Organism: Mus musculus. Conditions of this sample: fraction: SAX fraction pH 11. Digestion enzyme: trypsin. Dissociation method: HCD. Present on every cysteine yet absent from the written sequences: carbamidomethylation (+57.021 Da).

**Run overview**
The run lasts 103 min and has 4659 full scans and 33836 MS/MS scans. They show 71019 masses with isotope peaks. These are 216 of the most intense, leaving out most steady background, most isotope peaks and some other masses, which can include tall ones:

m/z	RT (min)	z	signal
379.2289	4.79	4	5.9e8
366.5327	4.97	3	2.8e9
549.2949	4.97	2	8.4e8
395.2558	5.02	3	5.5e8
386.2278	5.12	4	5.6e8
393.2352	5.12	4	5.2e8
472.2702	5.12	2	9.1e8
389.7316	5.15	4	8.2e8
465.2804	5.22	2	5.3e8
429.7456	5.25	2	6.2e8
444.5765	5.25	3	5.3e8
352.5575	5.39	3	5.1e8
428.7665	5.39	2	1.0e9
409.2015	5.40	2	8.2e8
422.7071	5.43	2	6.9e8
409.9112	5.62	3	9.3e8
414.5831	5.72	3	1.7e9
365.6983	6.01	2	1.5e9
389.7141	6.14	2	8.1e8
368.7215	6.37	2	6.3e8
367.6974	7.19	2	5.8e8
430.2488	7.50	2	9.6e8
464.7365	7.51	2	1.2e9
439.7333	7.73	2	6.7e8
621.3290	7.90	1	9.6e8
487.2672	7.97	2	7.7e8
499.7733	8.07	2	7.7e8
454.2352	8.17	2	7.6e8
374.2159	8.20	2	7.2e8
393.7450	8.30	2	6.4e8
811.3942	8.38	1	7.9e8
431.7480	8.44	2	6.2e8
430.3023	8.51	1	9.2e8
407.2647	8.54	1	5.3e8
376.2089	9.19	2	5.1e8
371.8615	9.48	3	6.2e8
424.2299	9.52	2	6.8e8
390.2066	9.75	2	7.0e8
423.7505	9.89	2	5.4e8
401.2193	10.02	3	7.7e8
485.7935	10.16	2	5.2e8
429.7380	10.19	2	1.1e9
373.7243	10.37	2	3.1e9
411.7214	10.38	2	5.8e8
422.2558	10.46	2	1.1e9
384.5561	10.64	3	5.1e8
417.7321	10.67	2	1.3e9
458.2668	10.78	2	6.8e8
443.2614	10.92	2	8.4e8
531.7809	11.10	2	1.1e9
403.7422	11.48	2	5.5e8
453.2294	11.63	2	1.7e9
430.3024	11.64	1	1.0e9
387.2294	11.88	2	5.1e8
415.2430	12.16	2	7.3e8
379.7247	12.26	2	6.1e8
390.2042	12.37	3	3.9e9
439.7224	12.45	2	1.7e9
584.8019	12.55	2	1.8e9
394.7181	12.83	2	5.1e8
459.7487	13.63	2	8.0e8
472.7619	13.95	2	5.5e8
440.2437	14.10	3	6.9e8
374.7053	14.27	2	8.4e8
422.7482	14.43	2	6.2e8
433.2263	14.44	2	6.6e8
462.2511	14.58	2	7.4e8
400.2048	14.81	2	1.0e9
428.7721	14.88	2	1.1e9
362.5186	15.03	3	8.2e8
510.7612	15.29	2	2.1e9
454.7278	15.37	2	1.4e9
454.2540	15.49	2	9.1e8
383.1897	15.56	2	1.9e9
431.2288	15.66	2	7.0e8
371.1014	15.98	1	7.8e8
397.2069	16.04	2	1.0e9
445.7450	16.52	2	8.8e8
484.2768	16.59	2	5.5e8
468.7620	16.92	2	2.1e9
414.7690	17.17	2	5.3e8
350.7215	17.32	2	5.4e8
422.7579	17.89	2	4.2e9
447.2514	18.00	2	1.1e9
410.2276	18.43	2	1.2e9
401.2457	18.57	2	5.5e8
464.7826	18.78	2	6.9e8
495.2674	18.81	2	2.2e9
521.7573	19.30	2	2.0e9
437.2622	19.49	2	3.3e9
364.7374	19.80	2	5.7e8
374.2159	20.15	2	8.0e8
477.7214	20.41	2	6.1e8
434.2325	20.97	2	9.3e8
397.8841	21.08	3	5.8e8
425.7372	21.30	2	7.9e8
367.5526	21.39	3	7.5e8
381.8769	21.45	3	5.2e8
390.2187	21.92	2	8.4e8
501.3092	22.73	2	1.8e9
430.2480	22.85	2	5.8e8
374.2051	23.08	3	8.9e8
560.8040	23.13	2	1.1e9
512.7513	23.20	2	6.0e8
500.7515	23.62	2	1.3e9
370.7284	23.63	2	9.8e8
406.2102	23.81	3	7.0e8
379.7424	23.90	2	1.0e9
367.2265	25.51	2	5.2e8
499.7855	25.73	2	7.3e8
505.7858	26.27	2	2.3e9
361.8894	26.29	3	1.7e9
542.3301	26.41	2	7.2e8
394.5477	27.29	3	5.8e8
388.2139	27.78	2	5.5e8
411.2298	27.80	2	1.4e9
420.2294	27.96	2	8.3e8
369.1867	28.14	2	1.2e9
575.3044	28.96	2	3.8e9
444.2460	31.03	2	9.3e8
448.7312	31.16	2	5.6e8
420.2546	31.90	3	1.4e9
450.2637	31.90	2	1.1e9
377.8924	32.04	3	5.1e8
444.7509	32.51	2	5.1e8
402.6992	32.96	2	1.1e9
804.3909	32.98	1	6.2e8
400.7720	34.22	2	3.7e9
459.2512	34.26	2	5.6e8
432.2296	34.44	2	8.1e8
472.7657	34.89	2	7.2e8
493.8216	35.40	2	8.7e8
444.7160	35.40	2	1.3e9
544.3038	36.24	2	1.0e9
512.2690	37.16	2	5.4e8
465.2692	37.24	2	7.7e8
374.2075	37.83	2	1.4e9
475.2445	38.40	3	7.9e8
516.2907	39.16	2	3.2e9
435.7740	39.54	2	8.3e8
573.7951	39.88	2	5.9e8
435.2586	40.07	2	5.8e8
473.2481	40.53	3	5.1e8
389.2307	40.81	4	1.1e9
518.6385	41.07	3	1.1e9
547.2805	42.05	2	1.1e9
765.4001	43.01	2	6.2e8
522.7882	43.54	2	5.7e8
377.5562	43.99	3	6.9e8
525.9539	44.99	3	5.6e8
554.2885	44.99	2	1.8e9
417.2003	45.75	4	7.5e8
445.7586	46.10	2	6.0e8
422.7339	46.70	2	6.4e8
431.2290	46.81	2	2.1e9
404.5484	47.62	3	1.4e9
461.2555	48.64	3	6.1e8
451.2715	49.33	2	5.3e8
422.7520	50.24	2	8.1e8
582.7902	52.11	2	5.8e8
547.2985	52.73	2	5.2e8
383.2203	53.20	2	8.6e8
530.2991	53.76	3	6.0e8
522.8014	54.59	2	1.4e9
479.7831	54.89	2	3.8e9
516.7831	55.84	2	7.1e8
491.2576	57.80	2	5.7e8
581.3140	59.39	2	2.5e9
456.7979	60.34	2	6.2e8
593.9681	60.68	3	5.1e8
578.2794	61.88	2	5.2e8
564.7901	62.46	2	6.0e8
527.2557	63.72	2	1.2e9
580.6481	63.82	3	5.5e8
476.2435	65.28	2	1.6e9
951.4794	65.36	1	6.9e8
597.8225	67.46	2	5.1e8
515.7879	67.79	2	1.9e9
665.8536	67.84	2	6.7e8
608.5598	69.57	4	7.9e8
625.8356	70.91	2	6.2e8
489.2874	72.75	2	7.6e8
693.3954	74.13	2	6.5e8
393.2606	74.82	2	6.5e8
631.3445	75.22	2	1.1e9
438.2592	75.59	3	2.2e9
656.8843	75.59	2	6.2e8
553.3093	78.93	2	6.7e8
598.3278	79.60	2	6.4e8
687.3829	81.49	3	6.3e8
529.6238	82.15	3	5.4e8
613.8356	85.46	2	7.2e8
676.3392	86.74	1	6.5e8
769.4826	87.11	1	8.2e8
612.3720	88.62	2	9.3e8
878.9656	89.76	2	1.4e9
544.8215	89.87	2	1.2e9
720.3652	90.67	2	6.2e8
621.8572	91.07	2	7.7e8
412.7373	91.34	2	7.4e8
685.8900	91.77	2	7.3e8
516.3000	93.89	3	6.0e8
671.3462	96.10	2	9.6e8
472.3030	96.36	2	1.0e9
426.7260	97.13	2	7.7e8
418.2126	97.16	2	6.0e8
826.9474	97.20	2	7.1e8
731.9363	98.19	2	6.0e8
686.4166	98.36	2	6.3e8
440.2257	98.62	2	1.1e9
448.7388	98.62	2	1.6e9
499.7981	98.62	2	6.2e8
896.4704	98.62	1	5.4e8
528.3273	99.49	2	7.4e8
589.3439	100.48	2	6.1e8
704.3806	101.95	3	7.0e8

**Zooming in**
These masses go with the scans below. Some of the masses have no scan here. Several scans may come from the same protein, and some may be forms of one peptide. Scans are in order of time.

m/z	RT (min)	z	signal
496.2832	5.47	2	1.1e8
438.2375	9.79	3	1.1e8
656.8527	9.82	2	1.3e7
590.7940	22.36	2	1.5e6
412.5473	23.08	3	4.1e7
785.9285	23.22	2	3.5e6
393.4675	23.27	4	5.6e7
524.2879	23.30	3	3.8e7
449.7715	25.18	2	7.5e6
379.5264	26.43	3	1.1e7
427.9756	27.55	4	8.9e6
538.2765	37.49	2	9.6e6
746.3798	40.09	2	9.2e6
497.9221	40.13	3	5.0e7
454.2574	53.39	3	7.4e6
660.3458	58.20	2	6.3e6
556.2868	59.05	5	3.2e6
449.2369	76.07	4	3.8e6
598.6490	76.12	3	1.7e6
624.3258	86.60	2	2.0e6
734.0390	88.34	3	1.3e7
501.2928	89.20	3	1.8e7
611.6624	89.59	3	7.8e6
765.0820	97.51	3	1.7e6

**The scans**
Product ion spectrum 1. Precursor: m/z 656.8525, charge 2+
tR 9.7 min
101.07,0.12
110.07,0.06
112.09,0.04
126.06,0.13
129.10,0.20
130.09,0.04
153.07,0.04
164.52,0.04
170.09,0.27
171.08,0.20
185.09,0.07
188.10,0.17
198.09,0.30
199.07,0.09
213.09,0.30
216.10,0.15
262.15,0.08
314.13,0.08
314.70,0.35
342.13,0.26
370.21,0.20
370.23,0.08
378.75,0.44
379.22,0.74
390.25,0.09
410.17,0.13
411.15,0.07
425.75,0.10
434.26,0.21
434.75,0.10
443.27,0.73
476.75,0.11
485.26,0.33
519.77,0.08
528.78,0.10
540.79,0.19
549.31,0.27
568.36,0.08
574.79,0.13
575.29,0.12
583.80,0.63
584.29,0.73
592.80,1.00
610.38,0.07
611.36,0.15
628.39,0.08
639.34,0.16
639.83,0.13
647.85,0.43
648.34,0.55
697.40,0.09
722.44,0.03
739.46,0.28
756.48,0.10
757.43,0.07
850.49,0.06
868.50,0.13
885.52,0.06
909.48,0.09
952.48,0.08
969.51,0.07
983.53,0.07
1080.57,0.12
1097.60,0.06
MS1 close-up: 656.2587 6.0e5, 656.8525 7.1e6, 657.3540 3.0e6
Annotated peaks: 390.25: y3 +SRK | 756.48: y6 +PLR | 378.75: y6²⁺ | 885.52: y7 +E | 443.27: y7²⁺ | 1097.60: y9 +PD | 549.31: y9²⁺ | 216.10: b2 +QS | 583.80: b10²⁺ | 129.10: y1-H2O | 130.09: y1-NH3 | 739.46: y6-NH3 | 370.23: y6-NH3²⁺ | 868.50: y7-NH3 | 434.26: y7-H2O²⁺ | 434.75: y7-NH3²⁺ | 983.53: y8-NH3 | 1080.57: y9-NH3 | 540.79: y9-NH3²⁺ | 198.09: b2-H2O | 199.07: b2-NH3 | 410.17: b4-H2O | 411.15: b4-NH3 | 574.79: b10-H2O²⁺ | 575.29: b10-NH3²⁺ | 101.07: a1 | 188.10: a2 | 647.85: prec-H2O²⁺ | 648.34: prec-NH3²⁺ | 185.09: int. SP | 213.09: int. PD | 342.13: int. PDE | 610.38: int. PLRSR | 112.09: imm. R-NH3
Peptide call: QSPDEPLRSRK
Est. probability: 99%
Other contenders: none found
From: TAR DNA-binding protein 43 (Tardbp, Q921F2)

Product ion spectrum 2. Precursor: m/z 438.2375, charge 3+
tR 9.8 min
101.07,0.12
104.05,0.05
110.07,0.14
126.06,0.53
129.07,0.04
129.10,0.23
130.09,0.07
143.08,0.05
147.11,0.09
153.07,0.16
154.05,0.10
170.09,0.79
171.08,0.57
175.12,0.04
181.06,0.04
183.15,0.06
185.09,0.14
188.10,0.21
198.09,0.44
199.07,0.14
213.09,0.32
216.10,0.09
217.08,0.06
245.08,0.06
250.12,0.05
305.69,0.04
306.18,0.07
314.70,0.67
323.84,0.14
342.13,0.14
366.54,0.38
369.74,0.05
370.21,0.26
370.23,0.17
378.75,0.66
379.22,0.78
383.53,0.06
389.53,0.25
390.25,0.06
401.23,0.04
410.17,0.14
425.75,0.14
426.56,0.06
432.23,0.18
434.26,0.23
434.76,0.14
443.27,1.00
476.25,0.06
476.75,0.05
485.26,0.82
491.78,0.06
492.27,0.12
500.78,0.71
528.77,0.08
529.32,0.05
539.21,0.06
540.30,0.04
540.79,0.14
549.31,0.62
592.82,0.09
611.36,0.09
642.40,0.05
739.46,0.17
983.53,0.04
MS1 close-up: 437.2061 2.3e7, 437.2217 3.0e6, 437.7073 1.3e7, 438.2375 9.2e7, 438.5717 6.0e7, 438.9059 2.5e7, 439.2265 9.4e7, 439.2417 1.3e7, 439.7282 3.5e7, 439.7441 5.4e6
Same neutral mass as scan 1, in a different charge state and at about the same time. Shared peaks include that scan's b2, y3, y6²⁺, y7²⁺ and y9²⁺.
Annotated peaks: 147.11: y1 +K | 390.25: y3 +SR | 378.75: y6²⁺ +PLR | 443.27: y7²⁺ +E | 500.78: y8²⁺ +D | 549.31: y9²⁺ +P | 366.54: y9³⁺ | 592.82: y10²⁺ +S | 216.10: b2 +QS | 129.10: y1-H2O | 130.09: y1-NH3 | 529.32: y4-NH3 | 642.40: y5-NH3 | 739.46: y6-NH3 | 369.74: y6-H2O²⁺ | 370.23: y6-NH3²⁺ | 434.26: y7-H2O²⁺ | 434.76: y7-NH3²⁺ | 983.53: y8-NH3 | 491.78: y8-H2O²⁺ | 492.27: y8-NH3²⁺ | 540.30: y9-H2O²⁺ | 540.79: y9-NH3²⁺ | 198.09: b2-H2O | 199.07: b2-NH3 | 410.17: b4-H2O | 539.21: b5-H2O | 101.07: a1 | 188.10: a2 | 432.23: prec-H2O³⁺ | 185.09: int. SP | 213.09: int. PD | 217.08: int. DE-CO | 245.08: int. DE | 342.13: int. PDE
Peptide call: QSPDEPLRSRK
Est. probability: 99%
Other contenders: none found
From: TAR DNA-binding protein 43 (Tardbp, Q921F2)

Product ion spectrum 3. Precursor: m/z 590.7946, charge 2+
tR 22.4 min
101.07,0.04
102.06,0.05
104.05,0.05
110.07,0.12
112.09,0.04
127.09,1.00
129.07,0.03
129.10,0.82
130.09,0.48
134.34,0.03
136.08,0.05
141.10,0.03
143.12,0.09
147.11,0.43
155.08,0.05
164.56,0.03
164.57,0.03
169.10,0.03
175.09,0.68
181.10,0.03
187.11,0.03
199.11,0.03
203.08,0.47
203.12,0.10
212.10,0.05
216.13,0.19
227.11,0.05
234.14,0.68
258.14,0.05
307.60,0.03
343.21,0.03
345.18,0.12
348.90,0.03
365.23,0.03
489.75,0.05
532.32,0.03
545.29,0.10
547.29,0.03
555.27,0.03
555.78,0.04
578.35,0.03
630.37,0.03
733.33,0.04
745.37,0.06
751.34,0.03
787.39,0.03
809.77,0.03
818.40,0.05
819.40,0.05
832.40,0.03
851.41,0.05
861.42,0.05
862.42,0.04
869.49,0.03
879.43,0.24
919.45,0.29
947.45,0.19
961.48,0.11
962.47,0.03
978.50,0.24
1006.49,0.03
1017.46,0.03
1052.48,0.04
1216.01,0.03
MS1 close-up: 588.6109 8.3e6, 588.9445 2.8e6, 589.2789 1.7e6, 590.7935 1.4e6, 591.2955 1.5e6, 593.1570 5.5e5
Annotated peaks: 147.11: y1 +K | 234.14: y2 +S | 879.43: y7 | 978.50: y8 +V | 489.75: y8²⁺ | 555.27: y9²⁺ +M | 203.08: b2 +AM | 545.29: b5 +VSR | 818.40: b7 +LC | 947.45: b8 +E | 129.10: y1-H2O | 130.09: y1-NH3 | 216.13: y2-H2O | 345.18: y3-H2O | 861.42: y7-H2O | 862.42: y7-NH3 | 961.48: y8-NH3 | 175.09: a2 | 919.45: a8 | 169.10: int. VS-H2O | 187.11: int. VS | 343.21: int. VSR | 102.06: imm. E | 104.05: imm. M | 112.09: imm. R-NH3
Peptide call: AMVSRLCESK
Est. probability: 99%
Other contenders: none found
From: Mitochondrial intermediate peptidase (Mipep, A6H611)

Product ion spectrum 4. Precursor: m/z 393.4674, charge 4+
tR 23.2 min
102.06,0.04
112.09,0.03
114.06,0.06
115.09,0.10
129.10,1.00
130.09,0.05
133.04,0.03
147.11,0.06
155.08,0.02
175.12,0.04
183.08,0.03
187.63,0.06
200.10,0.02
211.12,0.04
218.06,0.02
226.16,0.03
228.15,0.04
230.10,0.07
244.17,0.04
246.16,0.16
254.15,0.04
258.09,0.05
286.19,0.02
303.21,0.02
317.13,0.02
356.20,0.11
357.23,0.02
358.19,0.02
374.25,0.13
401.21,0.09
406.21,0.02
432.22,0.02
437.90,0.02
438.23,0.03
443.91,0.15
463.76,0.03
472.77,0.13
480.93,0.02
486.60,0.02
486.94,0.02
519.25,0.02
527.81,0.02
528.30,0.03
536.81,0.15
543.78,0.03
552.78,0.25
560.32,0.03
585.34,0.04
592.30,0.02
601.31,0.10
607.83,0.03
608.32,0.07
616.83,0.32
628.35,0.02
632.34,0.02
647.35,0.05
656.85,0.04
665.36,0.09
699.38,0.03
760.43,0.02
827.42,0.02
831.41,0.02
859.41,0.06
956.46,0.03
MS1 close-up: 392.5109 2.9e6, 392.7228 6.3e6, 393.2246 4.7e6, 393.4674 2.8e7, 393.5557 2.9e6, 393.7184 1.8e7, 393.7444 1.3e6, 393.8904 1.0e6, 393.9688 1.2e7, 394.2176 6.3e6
Annotated peaks: 147.11: y1 +K | 303.21: y2 +R | 374.25: y3 +A | 187.63: y3²⁺ | 560.32: y5 +GE | 647.35: y6 +S | 760.43: y7 +L | 254.15: y7³⁺ | 536.81: y10²⁺ +GVR | 616.83: y11²⁺ +C | 665.36: y12²⁺ +P | 443.91: y12³⁺ | 486.60: y13³⁺ +K | 114.06: b1 +[Acetyl]-A | 406.21: b7²⁺ | 129.10: y1-H2O | 130.09: y1-NH3 | 286.19: y2-NH3 | 357.23: y3-NH3 | 527.81: y10-H2O²⁺ | 528.30: y10-NH3²⁺ | 607.83: y11-H2O²⁺ | 608.32: y11-NH3²⁺ | 656.85: y12-NH3²⁺ | 317.13: int. CGV | 102.06: imm. E | 112.09: imm. R-NH3 | 133.04: imm. C(cam) | 486.94: y13³⁺ iso1
Peptide call: [Acetyl]-AKPCGVRLSGEARK
Est. probability: 99%
Other contenders: none found
From: Proteasome activator complex subunit 2 (Psme2, P97372)

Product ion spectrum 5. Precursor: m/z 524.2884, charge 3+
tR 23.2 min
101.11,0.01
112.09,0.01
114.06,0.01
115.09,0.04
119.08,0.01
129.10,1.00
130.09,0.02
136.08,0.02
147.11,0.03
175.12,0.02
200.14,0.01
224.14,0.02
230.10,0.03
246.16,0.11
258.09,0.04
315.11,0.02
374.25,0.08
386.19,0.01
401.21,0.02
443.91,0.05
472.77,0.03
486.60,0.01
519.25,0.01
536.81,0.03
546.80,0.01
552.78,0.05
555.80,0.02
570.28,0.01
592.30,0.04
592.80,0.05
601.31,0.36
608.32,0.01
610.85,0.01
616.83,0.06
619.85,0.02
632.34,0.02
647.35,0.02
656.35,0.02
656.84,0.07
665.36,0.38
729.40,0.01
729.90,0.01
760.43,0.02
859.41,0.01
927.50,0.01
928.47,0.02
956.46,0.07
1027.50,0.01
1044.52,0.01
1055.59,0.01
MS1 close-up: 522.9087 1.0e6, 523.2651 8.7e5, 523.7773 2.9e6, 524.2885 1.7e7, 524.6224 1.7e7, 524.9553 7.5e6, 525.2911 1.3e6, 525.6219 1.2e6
The same neutral mass as scan 4, in a different charge state and at about the same time. Shared peaks include that scan's y3, y6, y7, y10²⁺, y11²⁺, y12²⁺, y12³⁺ and y13³⁺.
Annotated peaks: 147.11: y1 +K | 374.25: y3 +AR | 647.35: y6 +SGE | 760.43: y7 +L | 536.81: y10²⁺ +GVR | 616.83: y11²⁺ +C | 665.36: y12²⁺ +P | 443.91: y12³⁺ | 729.40: y13²⁺ +K | 486.60: y13³⁺ | 114.06: b1 +[Acetyl]-A | 129.10: y1-H2O | 130.09: y1-NH3 | 1055.59: y10-NH3 | 608.32: y11-NH3²⁺ | 656.35: y12-H2O²⁺ | 656.84: y12-NH3²⁺ | 224.14: b2-H2O | 315.11: int. PCG | 386.19: int. KPC | 570.28: int. PCGVR | 101.11: imm. K | 112.09: imm. R-NH3 | 729.90: y13²⁺ iso1
Peptide call: [Acetyl]-AKPCGVRLSGEARK
Est. probability: 99%
Other contenders: none found
From: Proteasome activator complex subunit 2 (Psme2, P97372)

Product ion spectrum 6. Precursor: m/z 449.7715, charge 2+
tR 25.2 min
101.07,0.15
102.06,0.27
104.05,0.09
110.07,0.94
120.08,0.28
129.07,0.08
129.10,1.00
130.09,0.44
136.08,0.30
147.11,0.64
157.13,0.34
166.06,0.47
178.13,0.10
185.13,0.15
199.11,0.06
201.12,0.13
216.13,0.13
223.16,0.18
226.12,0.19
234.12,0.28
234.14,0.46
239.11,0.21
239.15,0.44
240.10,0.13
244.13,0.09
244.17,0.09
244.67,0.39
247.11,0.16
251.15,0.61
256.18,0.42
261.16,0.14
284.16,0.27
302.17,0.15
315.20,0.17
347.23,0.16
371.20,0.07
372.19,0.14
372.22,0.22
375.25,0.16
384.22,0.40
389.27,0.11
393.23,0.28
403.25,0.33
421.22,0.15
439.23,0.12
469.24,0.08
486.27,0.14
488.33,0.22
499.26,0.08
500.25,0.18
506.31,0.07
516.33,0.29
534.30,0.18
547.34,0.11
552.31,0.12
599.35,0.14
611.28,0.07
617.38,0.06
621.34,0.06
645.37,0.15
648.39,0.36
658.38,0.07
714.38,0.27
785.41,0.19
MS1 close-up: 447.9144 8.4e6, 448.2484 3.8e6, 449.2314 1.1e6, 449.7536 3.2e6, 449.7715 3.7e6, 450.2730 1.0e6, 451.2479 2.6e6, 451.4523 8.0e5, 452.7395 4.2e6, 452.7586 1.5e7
Annotated peaks: 147.11: y1 +K | 234.14: y2 +S | 347.23: y3 +L | 547.34: y5 +SL | 648.39: y6 +T | 393.23: y7²⁺ +H | 251.15: b2 +IH | 439.23: b4 +TS | 552.31: b5 +L | 129.10: y1-H2O | 130.09: y1-NH3 | 216.13: y2-H2O | 384.22: y7-H2O²⁺ | 421.22: b4-H2O | 534.30: b5-H2O | 223.16: a2 | 284.16: int. TSL-H2O | 302.17: int. TSL | 110.07: imm. H
Peptide call: IHTSLLSK
Est. probability: 99%
Other contenders: none found
From: Phosphatidylinositol glycan anchor biosynthesis, class G (Pigg, D3Z3Y1)

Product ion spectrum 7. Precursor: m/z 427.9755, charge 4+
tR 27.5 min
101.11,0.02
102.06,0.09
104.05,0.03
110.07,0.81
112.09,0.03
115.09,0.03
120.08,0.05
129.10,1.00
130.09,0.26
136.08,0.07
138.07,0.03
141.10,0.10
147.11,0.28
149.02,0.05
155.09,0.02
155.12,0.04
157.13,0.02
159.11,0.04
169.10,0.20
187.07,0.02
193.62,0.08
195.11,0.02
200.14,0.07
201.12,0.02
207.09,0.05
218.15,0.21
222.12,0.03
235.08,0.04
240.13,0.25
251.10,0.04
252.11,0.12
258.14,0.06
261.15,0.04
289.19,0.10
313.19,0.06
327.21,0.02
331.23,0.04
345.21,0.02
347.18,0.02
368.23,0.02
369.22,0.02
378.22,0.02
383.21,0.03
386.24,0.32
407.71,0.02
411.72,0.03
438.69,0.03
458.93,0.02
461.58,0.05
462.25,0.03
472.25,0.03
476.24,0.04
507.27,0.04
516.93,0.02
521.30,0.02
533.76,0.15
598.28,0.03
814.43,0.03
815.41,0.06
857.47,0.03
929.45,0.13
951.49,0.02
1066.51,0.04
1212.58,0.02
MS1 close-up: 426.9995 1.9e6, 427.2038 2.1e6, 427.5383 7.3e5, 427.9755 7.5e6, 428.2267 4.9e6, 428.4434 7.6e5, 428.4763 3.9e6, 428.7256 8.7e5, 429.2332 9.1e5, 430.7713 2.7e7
Annotated peaks: 147.11: y1 +K | 218.15: y2 +A | 289.19: y3 +A | 386.24: y4 +P | 193.62: y4²⁺ | 252.11: b2 +HN | 521.30: b4 +IR | 261.15: b4²⁺ | 383.21: b6²⁺ +LM | 411.72: b7²⁺ +G | 951.49: b8 +E | 476.24: b8²⁺ | 1066.51: b9 +D | 533.76: b9²⁺ | 598.28: b10²⁺ +E | 129.10: y1-H2O | 130.09: y1-NH3 | 200.14: y2-H2O | 201.12: y2-NH3 | 368.23: y4-H2O | 369.22: y4-NH3 | 313.19: y6-H2O²⁺ | 235.08: b2-NH3 | 347.18: b3-H2O | 141.10: int. PA-CO | 169.10: int. PA | 187.07: int. GE | 240.13: int. PAA | 258.14: int. EK | 101.11: imm. K | 102.06: imm. E | 104.05: imm. M | 110.07: imm. H | 112.09: imm. R-NH3
Peptide call: HNIRLMGEDEKPAAK
Est. probability: 99%
Other contenders: none found
From: Prefoldin subunit 2 (Pfdn2, O70591)

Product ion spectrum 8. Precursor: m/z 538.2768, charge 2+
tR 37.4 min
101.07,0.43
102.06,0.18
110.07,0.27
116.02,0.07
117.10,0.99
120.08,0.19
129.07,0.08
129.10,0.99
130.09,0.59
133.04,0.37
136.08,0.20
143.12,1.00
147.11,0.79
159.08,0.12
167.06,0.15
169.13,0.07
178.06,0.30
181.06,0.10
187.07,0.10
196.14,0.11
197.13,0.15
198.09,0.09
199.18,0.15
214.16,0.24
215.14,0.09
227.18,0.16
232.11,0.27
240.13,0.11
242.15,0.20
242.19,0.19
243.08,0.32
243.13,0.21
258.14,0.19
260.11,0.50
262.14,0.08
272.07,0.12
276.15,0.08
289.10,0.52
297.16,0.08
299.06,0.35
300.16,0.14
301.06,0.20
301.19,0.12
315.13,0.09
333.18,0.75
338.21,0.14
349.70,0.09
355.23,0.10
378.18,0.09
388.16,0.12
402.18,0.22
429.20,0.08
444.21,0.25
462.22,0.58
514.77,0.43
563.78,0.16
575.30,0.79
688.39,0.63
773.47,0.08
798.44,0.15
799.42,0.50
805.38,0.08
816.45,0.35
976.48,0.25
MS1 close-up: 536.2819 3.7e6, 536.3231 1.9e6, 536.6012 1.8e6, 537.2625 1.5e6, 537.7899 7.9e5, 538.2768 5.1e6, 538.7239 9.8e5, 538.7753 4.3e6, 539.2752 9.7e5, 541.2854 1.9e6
Annotated peaks: 147.11: y1 +K | 276.15: y2 +E | 333.18: y3 +G | 462.22: y4 +E | 575.30: y5 +L | 688.39: y6 +I | 816.45: y7 +Q | 976.48: y8 +C | 260.11: b2 +VC | 388.16: b3 +Q | 129.10: y1-H2O | 130.09: y1-NH3 | 258.14: y2-H2O | 444.21: y4-H2O | 798.44: y7-H2O | 799.42: y7-NH3 | 232.11: a2 | 300.16: int. LEG | 355.23: int. QIL | 402.18: int. CQI | 429.20: int. LEGE | 101.07: imm. Q | 102.06: imm. E | 133.04: imm. C(cam)
Peptide call: VCQILEGEK
Est. probability: 99%
Other contenders: none found
From: Insulin receptor (Insr, P15208)

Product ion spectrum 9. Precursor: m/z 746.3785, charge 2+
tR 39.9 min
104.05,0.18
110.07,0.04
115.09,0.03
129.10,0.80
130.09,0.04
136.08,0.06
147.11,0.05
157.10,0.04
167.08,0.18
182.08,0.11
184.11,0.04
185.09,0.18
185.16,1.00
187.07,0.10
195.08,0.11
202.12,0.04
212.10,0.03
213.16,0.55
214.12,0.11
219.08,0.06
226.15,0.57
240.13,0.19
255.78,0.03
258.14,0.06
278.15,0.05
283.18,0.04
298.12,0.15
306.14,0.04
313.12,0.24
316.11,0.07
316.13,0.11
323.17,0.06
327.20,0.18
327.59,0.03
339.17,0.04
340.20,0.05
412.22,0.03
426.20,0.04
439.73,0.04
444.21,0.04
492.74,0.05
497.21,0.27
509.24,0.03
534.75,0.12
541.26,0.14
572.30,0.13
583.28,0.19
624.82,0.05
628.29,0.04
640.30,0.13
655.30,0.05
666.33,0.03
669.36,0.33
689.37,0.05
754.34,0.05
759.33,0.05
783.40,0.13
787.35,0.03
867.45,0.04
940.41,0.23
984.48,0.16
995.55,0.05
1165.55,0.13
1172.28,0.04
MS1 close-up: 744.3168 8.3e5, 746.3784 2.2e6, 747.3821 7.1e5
Annotated peaks: 182.08: y1 +Y | 313.12: y2 +M | 497.21: y4 +PS | 754.34: y6 +EK | 940.41: y8 +GE | 534.75: y9²⁺ +K | 1165.55: y10 +P | 583.28: y10²⁺ | 640.30: y11²⁺ +N | 213.16: b2 +IV | 327.20: b3 +N | 867.45: b8 | 995.55: b9 +K | 185.16: a2 | 157.10: int. PS-CO | 167.08: int. PS-H2O | 184.11: int. NP-CO | 185.09: int. PS | 187.07: int. GE | 212.10: int. NP | 214.12: int. VN | 219.08: int. SM | 226.15: int. PK | 240.13: int. EK-H2O | 258.14: int. EK | 283.18: int. PKG | 298.12: int. PSM-H2O | 316.11: int. GEE | 316.13: int. PSM | 340.20: int. NPK | 412.22: int. PKGE | 444.21: int. KGEE | 541.26: int. PKGEE | 669.36: int. PKGEEK | 104.05: imm. M | 136.08: imm. Y
Peptide call: IVNPKGEEKPSMY
Est. probability: 99%
Other contenders: none found
From: Proteasome activator complex subunit 2 (Psme2, P97372)

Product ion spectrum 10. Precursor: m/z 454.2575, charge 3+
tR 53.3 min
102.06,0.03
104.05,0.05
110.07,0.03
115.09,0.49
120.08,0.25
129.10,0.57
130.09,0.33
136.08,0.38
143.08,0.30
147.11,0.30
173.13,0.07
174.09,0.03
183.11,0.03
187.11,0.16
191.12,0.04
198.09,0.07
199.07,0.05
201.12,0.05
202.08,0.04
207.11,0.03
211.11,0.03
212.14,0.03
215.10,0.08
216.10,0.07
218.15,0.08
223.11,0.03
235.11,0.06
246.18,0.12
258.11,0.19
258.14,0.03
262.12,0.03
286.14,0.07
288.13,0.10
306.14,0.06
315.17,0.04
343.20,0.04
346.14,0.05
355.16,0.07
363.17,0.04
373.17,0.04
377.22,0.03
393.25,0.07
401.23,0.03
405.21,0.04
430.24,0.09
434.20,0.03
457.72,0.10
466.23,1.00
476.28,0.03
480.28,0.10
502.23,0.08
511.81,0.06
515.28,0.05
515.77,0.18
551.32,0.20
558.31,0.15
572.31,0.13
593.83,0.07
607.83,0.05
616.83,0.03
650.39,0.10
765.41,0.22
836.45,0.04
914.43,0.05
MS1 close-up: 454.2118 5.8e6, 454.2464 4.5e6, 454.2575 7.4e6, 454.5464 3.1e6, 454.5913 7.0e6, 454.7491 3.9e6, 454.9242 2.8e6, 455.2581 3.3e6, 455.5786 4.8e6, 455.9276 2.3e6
Annotated peaks: 147.11: y1 +K | 218.15: y2 +A | 401.23: b3 +RML | 343.20: b5²⁺ +QR | 466.23: b7²⁺ +MD | 515.77: b8²⁺ +V | 572.31: b9²⁺ +L | 607.83: b10²⁺ +A | 129.10: y1-H2O | 130.09: y1-NH3 | 593.83: y10-H2O²⁺ | 914.43: b7-NH3 | 457.72: b7-NH3²⁺ | 346.14: int. MDV | 104.05: imm. M
Peptide call: RMLQRMDVLAK
Est. probability: 99%
Other contenders: none found
From: Proline dehydrogenase 1, mitochondrial (Prodh, Q9WU79)

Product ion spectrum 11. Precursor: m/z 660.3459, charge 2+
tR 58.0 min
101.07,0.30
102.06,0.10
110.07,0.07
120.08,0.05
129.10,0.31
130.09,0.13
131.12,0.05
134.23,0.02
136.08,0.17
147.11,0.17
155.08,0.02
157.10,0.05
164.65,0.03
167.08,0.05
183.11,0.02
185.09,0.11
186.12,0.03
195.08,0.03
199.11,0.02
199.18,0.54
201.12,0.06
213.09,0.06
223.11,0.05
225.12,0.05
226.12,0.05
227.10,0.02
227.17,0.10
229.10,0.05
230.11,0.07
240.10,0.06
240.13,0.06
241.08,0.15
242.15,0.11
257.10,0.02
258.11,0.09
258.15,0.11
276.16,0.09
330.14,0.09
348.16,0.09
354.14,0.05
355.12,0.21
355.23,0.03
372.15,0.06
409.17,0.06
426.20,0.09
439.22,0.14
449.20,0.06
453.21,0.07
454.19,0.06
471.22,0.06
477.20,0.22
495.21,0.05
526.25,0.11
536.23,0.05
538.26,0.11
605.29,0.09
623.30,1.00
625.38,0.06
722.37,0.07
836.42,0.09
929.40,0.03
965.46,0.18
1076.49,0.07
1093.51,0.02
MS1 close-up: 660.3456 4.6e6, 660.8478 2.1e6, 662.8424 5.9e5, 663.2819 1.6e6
Annotated peaks: 147.11: y1 +K | 276.16: y2 +E | 439.22: y3 +Y | 526.25: y4 +S | 623.30: y5 +P | 722.37: y6 +V | 836.42: y7 +N | 965.46: y8 +E | 1093.51: y9 +Q | 227.17: b2 +LL | 355.23: b3 +Q | 129.10: y1-H2O | 130.09: y1-NH3 | 258.15: y2-H2O | 605.29: y5-H2O | 1076.49: y9-NH3 | 538.26: y9-H2O²⁺ | 199.18: a2 | 157.10: int. PS-CO | 167.08: int. PS-H2O | 185.09: int. PS | 230.11: int. QE-CO | 240.10: int. QE-H2O | 242.15: int. LQ | 258.11: int. QE | 330.14: int. PSY-H2O | 348.16: int. PSY | 354.14: int. QEN-H2O | 372.15: int. QEN | 471.22: int. QENV | 477.20: int. PSYE | 101.07: imm. Q | 102.06: imm. E | 136.08: imm. Y
Peptide call: LLQENVPSYEK
Est. probability: 99%
Other contenders: none found
From: Phosphatidylinositol glycan anchor biosynthesis, class G (Pigg, D3Z3Y1)

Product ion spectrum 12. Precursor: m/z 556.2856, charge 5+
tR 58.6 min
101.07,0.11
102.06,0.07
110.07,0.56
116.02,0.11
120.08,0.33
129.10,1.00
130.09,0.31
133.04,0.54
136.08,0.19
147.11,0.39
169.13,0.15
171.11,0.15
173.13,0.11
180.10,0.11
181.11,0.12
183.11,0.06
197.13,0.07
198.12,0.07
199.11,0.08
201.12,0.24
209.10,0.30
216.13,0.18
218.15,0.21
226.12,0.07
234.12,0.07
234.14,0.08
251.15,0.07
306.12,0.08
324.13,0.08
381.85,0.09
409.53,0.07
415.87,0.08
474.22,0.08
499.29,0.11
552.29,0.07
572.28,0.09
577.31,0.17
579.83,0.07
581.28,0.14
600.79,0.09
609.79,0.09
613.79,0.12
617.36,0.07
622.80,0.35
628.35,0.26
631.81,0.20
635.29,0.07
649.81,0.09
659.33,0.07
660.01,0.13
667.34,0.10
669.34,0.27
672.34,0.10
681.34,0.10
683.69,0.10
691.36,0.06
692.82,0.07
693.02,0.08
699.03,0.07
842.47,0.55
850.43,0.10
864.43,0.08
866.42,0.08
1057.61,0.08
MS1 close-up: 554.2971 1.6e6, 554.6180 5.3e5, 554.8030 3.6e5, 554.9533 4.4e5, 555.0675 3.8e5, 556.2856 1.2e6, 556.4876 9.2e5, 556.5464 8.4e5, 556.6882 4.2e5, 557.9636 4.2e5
Annotated peaks: 147.11: y1 +K | 218.15: y2 +A | 617.36: y6 | 842.47: y8 +PQ | 1057.61: y10 +SK | 579.83: y11²⁺ +T | 628.35: y12²⁺ +P | 209.10: b2 +HA | 324.13: b3 +D | 474.22: b8²⁺ | 581.28: b10²⁺ +LT | 631.81: b11²⁺ +T | 681.34: b12²⁺ +V | 129.10: y1-H2O | 130.09: y1-NH3 | 201.12: y2-NH3 | 499.29: y5-NH3 | 306.12: b3-H2O | 572.28: b10-H2O²⁺ | 622.80: b11-H2O²⁺ | 672.34: b12-H2O²⁺ | 181.11: a2 | 171.11: int. GL | 198.12: int. PQ-CO | 199.11: int. PT | 216.13: int. SK | 226.12: int. PQ | 101.07: imm. Q | 110.07: imm. H | 133.04: imm. C(cam)
Peptide call: HADGLCHRLTTVCPTSKPQTQGLAK picked at isotope +1
Est. probability: 99%
Other contenders: none found
From: Proto-oncogene tyrosine-protein kinase Src (Src, P05480)

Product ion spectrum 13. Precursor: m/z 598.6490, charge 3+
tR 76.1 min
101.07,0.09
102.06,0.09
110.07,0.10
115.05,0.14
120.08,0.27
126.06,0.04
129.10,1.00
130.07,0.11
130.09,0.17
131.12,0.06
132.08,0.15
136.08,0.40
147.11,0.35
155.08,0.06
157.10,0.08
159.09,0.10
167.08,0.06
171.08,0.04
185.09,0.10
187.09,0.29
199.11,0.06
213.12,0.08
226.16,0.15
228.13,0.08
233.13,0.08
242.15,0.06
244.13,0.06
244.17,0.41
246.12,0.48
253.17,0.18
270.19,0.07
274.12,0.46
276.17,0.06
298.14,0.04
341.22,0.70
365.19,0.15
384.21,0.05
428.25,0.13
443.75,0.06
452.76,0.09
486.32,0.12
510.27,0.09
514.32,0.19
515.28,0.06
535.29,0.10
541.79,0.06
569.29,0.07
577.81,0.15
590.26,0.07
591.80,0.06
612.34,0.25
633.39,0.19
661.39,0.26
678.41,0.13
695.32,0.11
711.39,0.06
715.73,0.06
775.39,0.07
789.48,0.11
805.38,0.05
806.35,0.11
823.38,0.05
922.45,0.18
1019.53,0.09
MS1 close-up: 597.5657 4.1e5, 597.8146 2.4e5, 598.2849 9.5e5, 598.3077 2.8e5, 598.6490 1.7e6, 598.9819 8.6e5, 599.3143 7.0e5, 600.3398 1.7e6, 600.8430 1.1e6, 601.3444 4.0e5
Annotated peaks: 147.11: y1 +K | 244.17: y2 +P | 341.22: y3 +P | 428.25: y4 +S | 515.28: y5 +S | 612.34: y6 +P | 775.39: y7 +Y | 270.19: b2 +LR | 514.32: b4 +ML | 661.39: b5 +F | 789.48: b6 +K | 452.76: b7²⁺ +D | 1019.53: b8 +D | 510.27: b8²⁺ | 591.80: b9²⁺ +Y | 129.10: y1-H2O | 130.09: y1-NH3 | 226.16: y2-H2O | 253.17: b2-NH3 | 384.21: b3-NH3 | 443.75: b7-H2O²⁺ | 486.32: a4 | 633.39: a5 | 157.10: int. PS-CO | 167.08: int. PS-H2O | 185.09: int. PS | 244.13: int. KD | 276.17: int. FK | 120.08: imm. F | 136.08: imm. Y
Peptide call: LRMLFKDDYPSSPPK
Est. probability: 99%
Other contenders: none found
From: SUMO-conjugating enzyme UBC9 (Ube2i, P63280)

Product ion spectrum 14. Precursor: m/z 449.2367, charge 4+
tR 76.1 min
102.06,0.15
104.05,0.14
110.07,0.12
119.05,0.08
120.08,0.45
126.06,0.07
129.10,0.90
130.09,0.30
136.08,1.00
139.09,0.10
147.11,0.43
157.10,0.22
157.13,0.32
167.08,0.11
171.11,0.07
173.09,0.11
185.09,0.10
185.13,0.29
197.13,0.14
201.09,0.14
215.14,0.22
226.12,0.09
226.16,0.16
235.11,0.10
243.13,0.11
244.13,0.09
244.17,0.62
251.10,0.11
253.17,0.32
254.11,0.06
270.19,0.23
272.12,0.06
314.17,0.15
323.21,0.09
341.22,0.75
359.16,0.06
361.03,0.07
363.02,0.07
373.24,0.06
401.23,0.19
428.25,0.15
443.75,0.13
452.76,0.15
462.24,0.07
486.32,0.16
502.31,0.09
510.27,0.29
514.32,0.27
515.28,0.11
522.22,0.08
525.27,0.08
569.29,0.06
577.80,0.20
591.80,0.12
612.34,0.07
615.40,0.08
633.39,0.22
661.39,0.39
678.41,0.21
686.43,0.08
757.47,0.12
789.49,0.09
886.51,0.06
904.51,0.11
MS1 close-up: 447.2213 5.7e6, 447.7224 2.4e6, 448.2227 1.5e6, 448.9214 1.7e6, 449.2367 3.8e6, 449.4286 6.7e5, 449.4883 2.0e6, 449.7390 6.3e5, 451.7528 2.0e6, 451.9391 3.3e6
Same neutral mass as scan 13, in a different charge state and at about the same time. Recurring here: that scan's b8²⁺, b9²⁺, y1, y2, y3, y4, y5 and y6.
Annotated peaks: 147.11: y1 +K | 244.17: y2 +P | 341.22: y3 +P | 171.11: y3²⁺ | 428.25: y4 +S | 515.28: y5 +S | 612.34: y6 +P | 270.19: b2 +LR | 401.23: b3 +M | 514.32: b4 +L | 661.39: b5 +F | 789.49: b6 +K | 904.51: b7 +D | 452.76: b7²⁺ | 510.27: b8²⁺ +D | 591.80: b9²⁺ +Y | 129.10: y1-H2O | 130.09: y1-NH3 | 226.16: y2-H2O | 323.21: y3-H2O | 253.17: b2-NH3 | 443.75: b7-H2O²⁺ | 373.24: a3 | 486.32: a4 | 633.39: a5 | 157.10: int. PS-CO | 167.08: int. PS-H2O | 185.09: int. PS | 244.13: int. KD | 254.11: int. PSS-H2O | 272.12: int. PSS | 359.16: int. KDD | 522.22: int. KDDY | 104.05: imm. M | 120.08: imm. F | 136.08: imm. Y
Peptide call: LRMLFKDDYPSSPPK
Est. probability: 99%
Other contenders: none found
From: SUMO-conjugating enzyme UBC9 (Ube2i, P63280)

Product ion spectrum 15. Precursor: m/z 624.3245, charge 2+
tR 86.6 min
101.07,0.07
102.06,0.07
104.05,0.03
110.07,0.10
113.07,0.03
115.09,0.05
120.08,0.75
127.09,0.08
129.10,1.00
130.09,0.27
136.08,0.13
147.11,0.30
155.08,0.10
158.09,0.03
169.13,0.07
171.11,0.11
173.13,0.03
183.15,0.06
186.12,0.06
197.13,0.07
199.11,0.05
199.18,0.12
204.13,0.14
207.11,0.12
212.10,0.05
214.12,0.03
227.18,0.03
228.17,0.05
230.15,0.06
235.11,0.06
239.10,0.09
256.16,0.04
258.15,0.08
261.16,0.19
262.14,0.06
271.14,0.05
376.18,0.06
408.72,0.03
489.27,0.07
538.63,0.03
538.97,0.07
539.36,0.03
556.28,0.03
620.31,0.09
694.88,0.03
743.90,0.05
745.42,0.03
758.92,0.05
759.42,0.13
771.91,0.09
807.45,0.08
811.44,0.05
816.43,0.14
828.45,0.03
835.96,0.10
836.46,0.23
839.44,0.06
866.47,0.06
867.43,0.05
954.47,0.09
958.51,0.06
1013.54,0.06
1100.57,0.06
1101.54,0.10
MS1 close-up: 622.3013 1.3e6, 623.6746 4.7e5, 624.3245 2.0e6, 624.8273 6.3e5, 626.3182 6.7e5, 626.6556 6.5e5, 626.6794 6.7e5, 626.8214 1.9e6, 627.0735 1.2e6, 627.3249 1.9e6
Annotated peaks: 147.11: y1 +K | 262.14: y2 +D | 866.47: y7 | 1013.54: y8 +F | 1100.57: y9 +S | 235.11: b2 +FS | 839.44: b7 | 1101.54: b9 +FD | 129.10: y1-H2O | 130.09: y1-NH3 | 207.11: a2 | 811.44: a7 | 120.08: imm. F
Peptide call: FSFIRTSFDK
Est. probability: 99%
Other contenders: none found
From: Insulin receptor (Insr, P15208)

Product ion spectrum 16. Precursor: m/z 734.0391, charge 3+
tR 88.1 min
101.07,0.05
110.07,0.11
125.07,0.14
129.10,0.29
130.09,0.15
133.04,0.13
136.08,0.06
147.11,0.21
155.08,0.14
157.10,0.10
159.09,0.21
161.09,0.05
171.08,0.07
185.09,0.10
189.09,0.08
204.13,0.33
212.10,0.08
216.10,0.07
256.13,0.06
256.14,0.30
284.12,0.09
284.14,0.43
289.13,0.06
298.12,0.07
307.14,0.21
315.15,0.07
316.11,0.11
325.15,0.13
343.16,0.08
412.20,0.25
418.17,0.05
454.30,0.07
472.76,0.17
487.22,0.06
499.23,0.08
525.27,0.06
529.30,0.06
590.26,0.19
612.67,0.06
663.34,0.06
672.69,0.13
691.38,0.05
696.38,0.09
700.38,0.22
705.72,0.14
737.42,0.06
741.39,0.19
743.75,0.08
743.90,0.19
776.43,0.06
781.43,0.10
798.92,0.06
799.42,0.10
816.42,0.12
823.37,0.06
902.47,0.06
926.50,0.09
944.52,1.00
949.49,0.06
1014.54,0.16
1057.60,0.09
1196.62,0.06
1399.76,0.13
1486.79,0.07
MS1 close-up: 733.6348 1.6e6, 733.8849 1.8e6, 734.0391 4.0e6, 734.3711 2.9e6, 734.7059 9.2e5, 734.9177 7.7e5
Annotated peaks: 147.11: y1 +K | 204.13: y2 +G | 663.34: y6 | 776.43: y7 +L | 944.52: y9 +PA | 472.76: y9²⁺ | 1057.60: y10 +L | 529.30: y10²⁺ | 1399.76: y14 | 700.38: y14²⁺ | 1486.79: y15 +S | 743.90: y15²⁺ | 949.49: y18²⁺ +PWQ | 189.09: b2 +TS | 129.10: y1-H2O | 130.09: y1-NH3 | 926.50: y9-H2O | 691.38: y14-H2O²⁺ | 798.92: y16-H2O²⁺ | 799.42: y16-NH3²⁺ | 171.08: b2-H2O | 161.09: a2 | 157.10: int. SP-CO | 185.09: int. SP | 212.10: int. NP | 216.10: int. QS | 256.14: int. PW-CO | 284.14: int. PW | 315.15: int. WQ | 343.16: int. PSGT | 412.20: int. PWQ | 499.23: int. PWQS | 101.07: imm. Q | 159.09: imm. W
Peptide call: TSNPWQSPSGTLPALRTSDGK
Est. probability: 99%
Other contenders: none found
From: Metaxin-1 (Mtx1, A0A6I8MWZ8)

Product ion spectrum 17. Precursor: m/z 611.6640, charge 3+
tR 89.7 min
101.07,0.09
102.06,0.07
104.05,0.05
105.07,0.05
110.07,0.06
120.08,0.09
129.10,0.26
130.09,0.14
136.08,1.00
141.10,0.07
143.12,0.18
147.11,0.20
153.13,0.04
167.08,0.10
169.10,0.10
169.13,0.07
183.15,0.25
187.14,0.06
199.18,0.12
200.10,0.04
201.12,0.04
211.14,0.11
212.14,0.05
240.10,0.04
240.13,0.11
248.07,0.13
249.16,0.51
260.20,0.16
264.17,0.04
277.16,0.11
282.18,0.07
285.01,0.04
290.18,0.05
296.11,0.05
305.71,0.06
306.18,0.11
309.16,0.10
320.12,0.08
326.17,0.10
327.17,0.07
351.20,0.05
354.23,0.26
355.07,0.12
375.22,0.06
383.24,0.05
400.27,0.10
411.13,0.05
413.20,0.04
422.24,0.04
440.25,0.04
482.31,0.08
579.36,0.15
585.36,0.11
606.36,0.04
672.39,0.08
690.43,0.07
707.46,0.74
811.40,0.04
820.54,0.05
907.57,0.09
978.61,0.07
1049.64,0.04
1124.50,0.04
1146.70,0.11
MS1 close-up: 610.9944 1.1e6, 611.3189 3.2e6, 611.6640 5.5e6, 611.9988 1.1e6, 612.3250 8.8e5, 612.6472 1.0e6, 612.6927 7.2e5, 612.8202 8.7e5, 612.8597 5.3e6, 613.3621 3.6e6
Annotated peaks: 147.11: y1 +K | 400.27: y3 +PR | 305.71: y5²⁺ +PL | 707.46: y6 +P | 354.23: y6²⁺ | 820.54: y7 +L | 907.57: y8 +S | 978.61: y9 +A | 1049.64: y10 +A | 1146.70: y11 +P | 277.16: b2 +LY | 129.10: y1-H2O | 130.09: y1-NH3 | 383.24: y3-NH3 | 690.43: y6-NH3 | 249.16: a2 | 141.10: int. PA-CO | 169.10: int. PA | 183.15: int. LP-CO | 201.12: int. SL | 211.14: int. LP | 240.13: int. PAA | 248.07: int. SC | 327.17: int. PAAS | 411.13: int. YSC | 440.25: int. PAASL | 136.08: imm. Y
Peptide call: LYSCYPAASLPPLPRK
Est. probability: 99%
Other contenders: none found
From: HCLS1-binding protein 3 (Hs1bp3, Q3TC93)

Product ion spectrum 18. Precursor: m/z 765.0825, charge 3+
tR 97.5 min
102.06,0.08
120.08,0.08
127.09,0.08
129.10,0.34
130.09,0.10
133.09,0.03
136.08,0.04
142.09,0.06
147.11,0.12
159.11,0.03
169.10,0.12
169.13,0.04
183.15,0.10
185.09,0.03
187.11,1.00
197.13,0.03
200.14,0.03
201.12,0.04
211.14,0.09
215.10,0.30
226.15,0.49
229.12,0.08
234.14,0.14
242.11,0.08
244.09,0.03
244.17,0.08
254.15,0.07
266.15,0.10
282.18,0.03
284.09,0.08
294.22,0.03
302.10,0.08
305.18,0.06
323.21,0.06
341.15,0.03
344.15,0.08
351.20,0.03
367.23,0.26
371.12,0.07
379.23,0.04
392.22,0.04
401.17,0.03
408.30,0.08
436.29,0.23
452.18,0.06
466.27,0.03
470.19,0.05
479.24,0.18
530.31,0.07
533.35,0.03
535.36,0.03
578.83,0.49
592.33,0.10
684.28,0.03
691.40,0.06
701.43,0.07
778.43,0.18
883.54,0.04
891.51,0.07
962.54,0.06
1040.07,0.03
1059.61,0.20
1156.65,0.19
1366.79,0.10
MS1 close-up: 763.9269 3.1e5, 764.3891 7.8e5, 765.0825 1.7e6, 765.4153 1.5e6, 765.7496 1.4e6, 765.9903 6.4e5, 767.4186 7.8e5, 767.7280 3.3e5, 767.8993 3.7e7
Annotated peaks: 147.11: y1 +K | 234.14: y2 +S | 305.18: y3 +A | 392.22: y4 +S | 479.24: y5 +S | 592.33: y6 +I | 691.40: y7 +V | 778.43: y8 +S | 891.51: y9 +L | 962.54: y10 +A | 1059.61: y11 +P | 530.31: y11²⁺ | 1156.65: y12 +P | 578.83: y12²⁺ | 1366.79: y14 +PL | 1040.07: y21²⁺ | 215.10: b2 +DV | 344.15: b3 +E | 401.17: b4 +G | 129.10: y1-H2O | 130.09: y1-NH3 | 684.28: b7-H2O | 187.11: a2 | 169.10: int. PA | 169.13: int. VP-CO | 183.15: int. PL-CO | 197.13: int. VP | 201.12: int. LS | 211.14: int. PL | 226.15: int. PK | 229.12: int. VE | 266.15: int. PPA | 282.18: int. PAL | 284.09: int. EGD-H2O | 302.10: int. EGD | 323.21: int. PKP | 379.23: int. LPPA | 436.29: int. PKPL | 466.27: int. PPALS | 533.35: int. PKPLP | 102.06: imm. E
Peptide call: DVEGDSVPKPLPPALSVISSASK
Est. probability: 99%
Other contenders: none found
From: HEAT repeat-containing protein 5A (Heatr5a, Q5PRF0)

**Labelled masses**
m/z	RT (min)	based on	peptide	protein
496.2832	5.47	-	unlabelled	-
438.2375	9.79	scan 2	QSPDEPLRSRK	Tardbp
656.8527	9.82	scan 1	QSPDEPLRSRK	Tardbp
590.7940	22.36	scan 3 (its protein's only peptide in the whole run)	AMVSRLCESK	Mipep (rests on one peptide)
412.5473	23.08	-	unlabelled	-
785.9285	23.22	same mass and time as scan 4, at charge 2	[Acetyl]-AKPCGVRLSGEARK	Psme2
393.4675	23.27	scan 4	[Acetyl]-AKPCGVRLSGEARK	Psme2
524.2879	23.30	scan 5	[Acetyl]-AKPCGVRLSGEARK	Psme2
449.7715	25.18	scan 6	IHTSLLSK	Pigg
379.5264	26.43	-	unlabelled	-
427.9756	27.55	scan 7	HNIRLMGEDEKPAAK	Pfdn2
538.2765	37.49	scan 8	VCQILEGEK	Insr
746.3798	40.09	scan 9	IVNPKGEEKPSMY	Psme2
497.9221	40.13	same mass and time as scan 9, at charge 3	IVNPKGEEKPSMY	Psme2
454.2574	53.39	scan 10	RMLQRMDVLAK	Prodh
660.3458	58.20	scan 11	LLQENVPSYEK	Pigg
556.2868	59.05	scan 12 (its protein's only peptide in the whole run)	HADGLCHRLTTVCPTSKPQTQGLAK picked at isotope +1	Src (rests on one peptide)
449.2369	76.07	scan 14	LRMLFKDDYPSSPPK	Ube2i
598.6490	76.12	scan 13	LRMLFKDDYPSSPPK	Ube2i
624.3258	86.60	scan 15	FSFIRTSFDK	Insr
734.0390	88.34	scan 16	TSNPWQSPSGTLPALRTSDGK	Mtx1
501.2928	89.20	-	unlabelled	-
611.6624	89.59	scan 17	LYSCYPAASLPPLPRK	Hs1bp3
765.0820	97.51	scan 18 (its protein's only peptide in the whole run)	DVEGDSVPKPLPPALSVISSASK	Heatr5a (rests on one peptide)

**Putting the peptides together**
- Scans 4, 5 and 9: 2 peptides of Proteasome activator complex subunit 2 (Psme2, P97372). These scans cover residues 2-15 and 227-239 of its 239 residues.
- Scans 6 and 11: 2 peptides of Phosphatidylinositol glycan anchor biosynthesis, class G (Pigg, D3Z3Y1). These scans cover residues 246-253 and 361-371 of its 983 residues.
- Scans 8 and 15: 2 peptides of Insulin receptor (Insr, P15208). These scans cover residues 338-346 and 502-511 of its 1372 residues.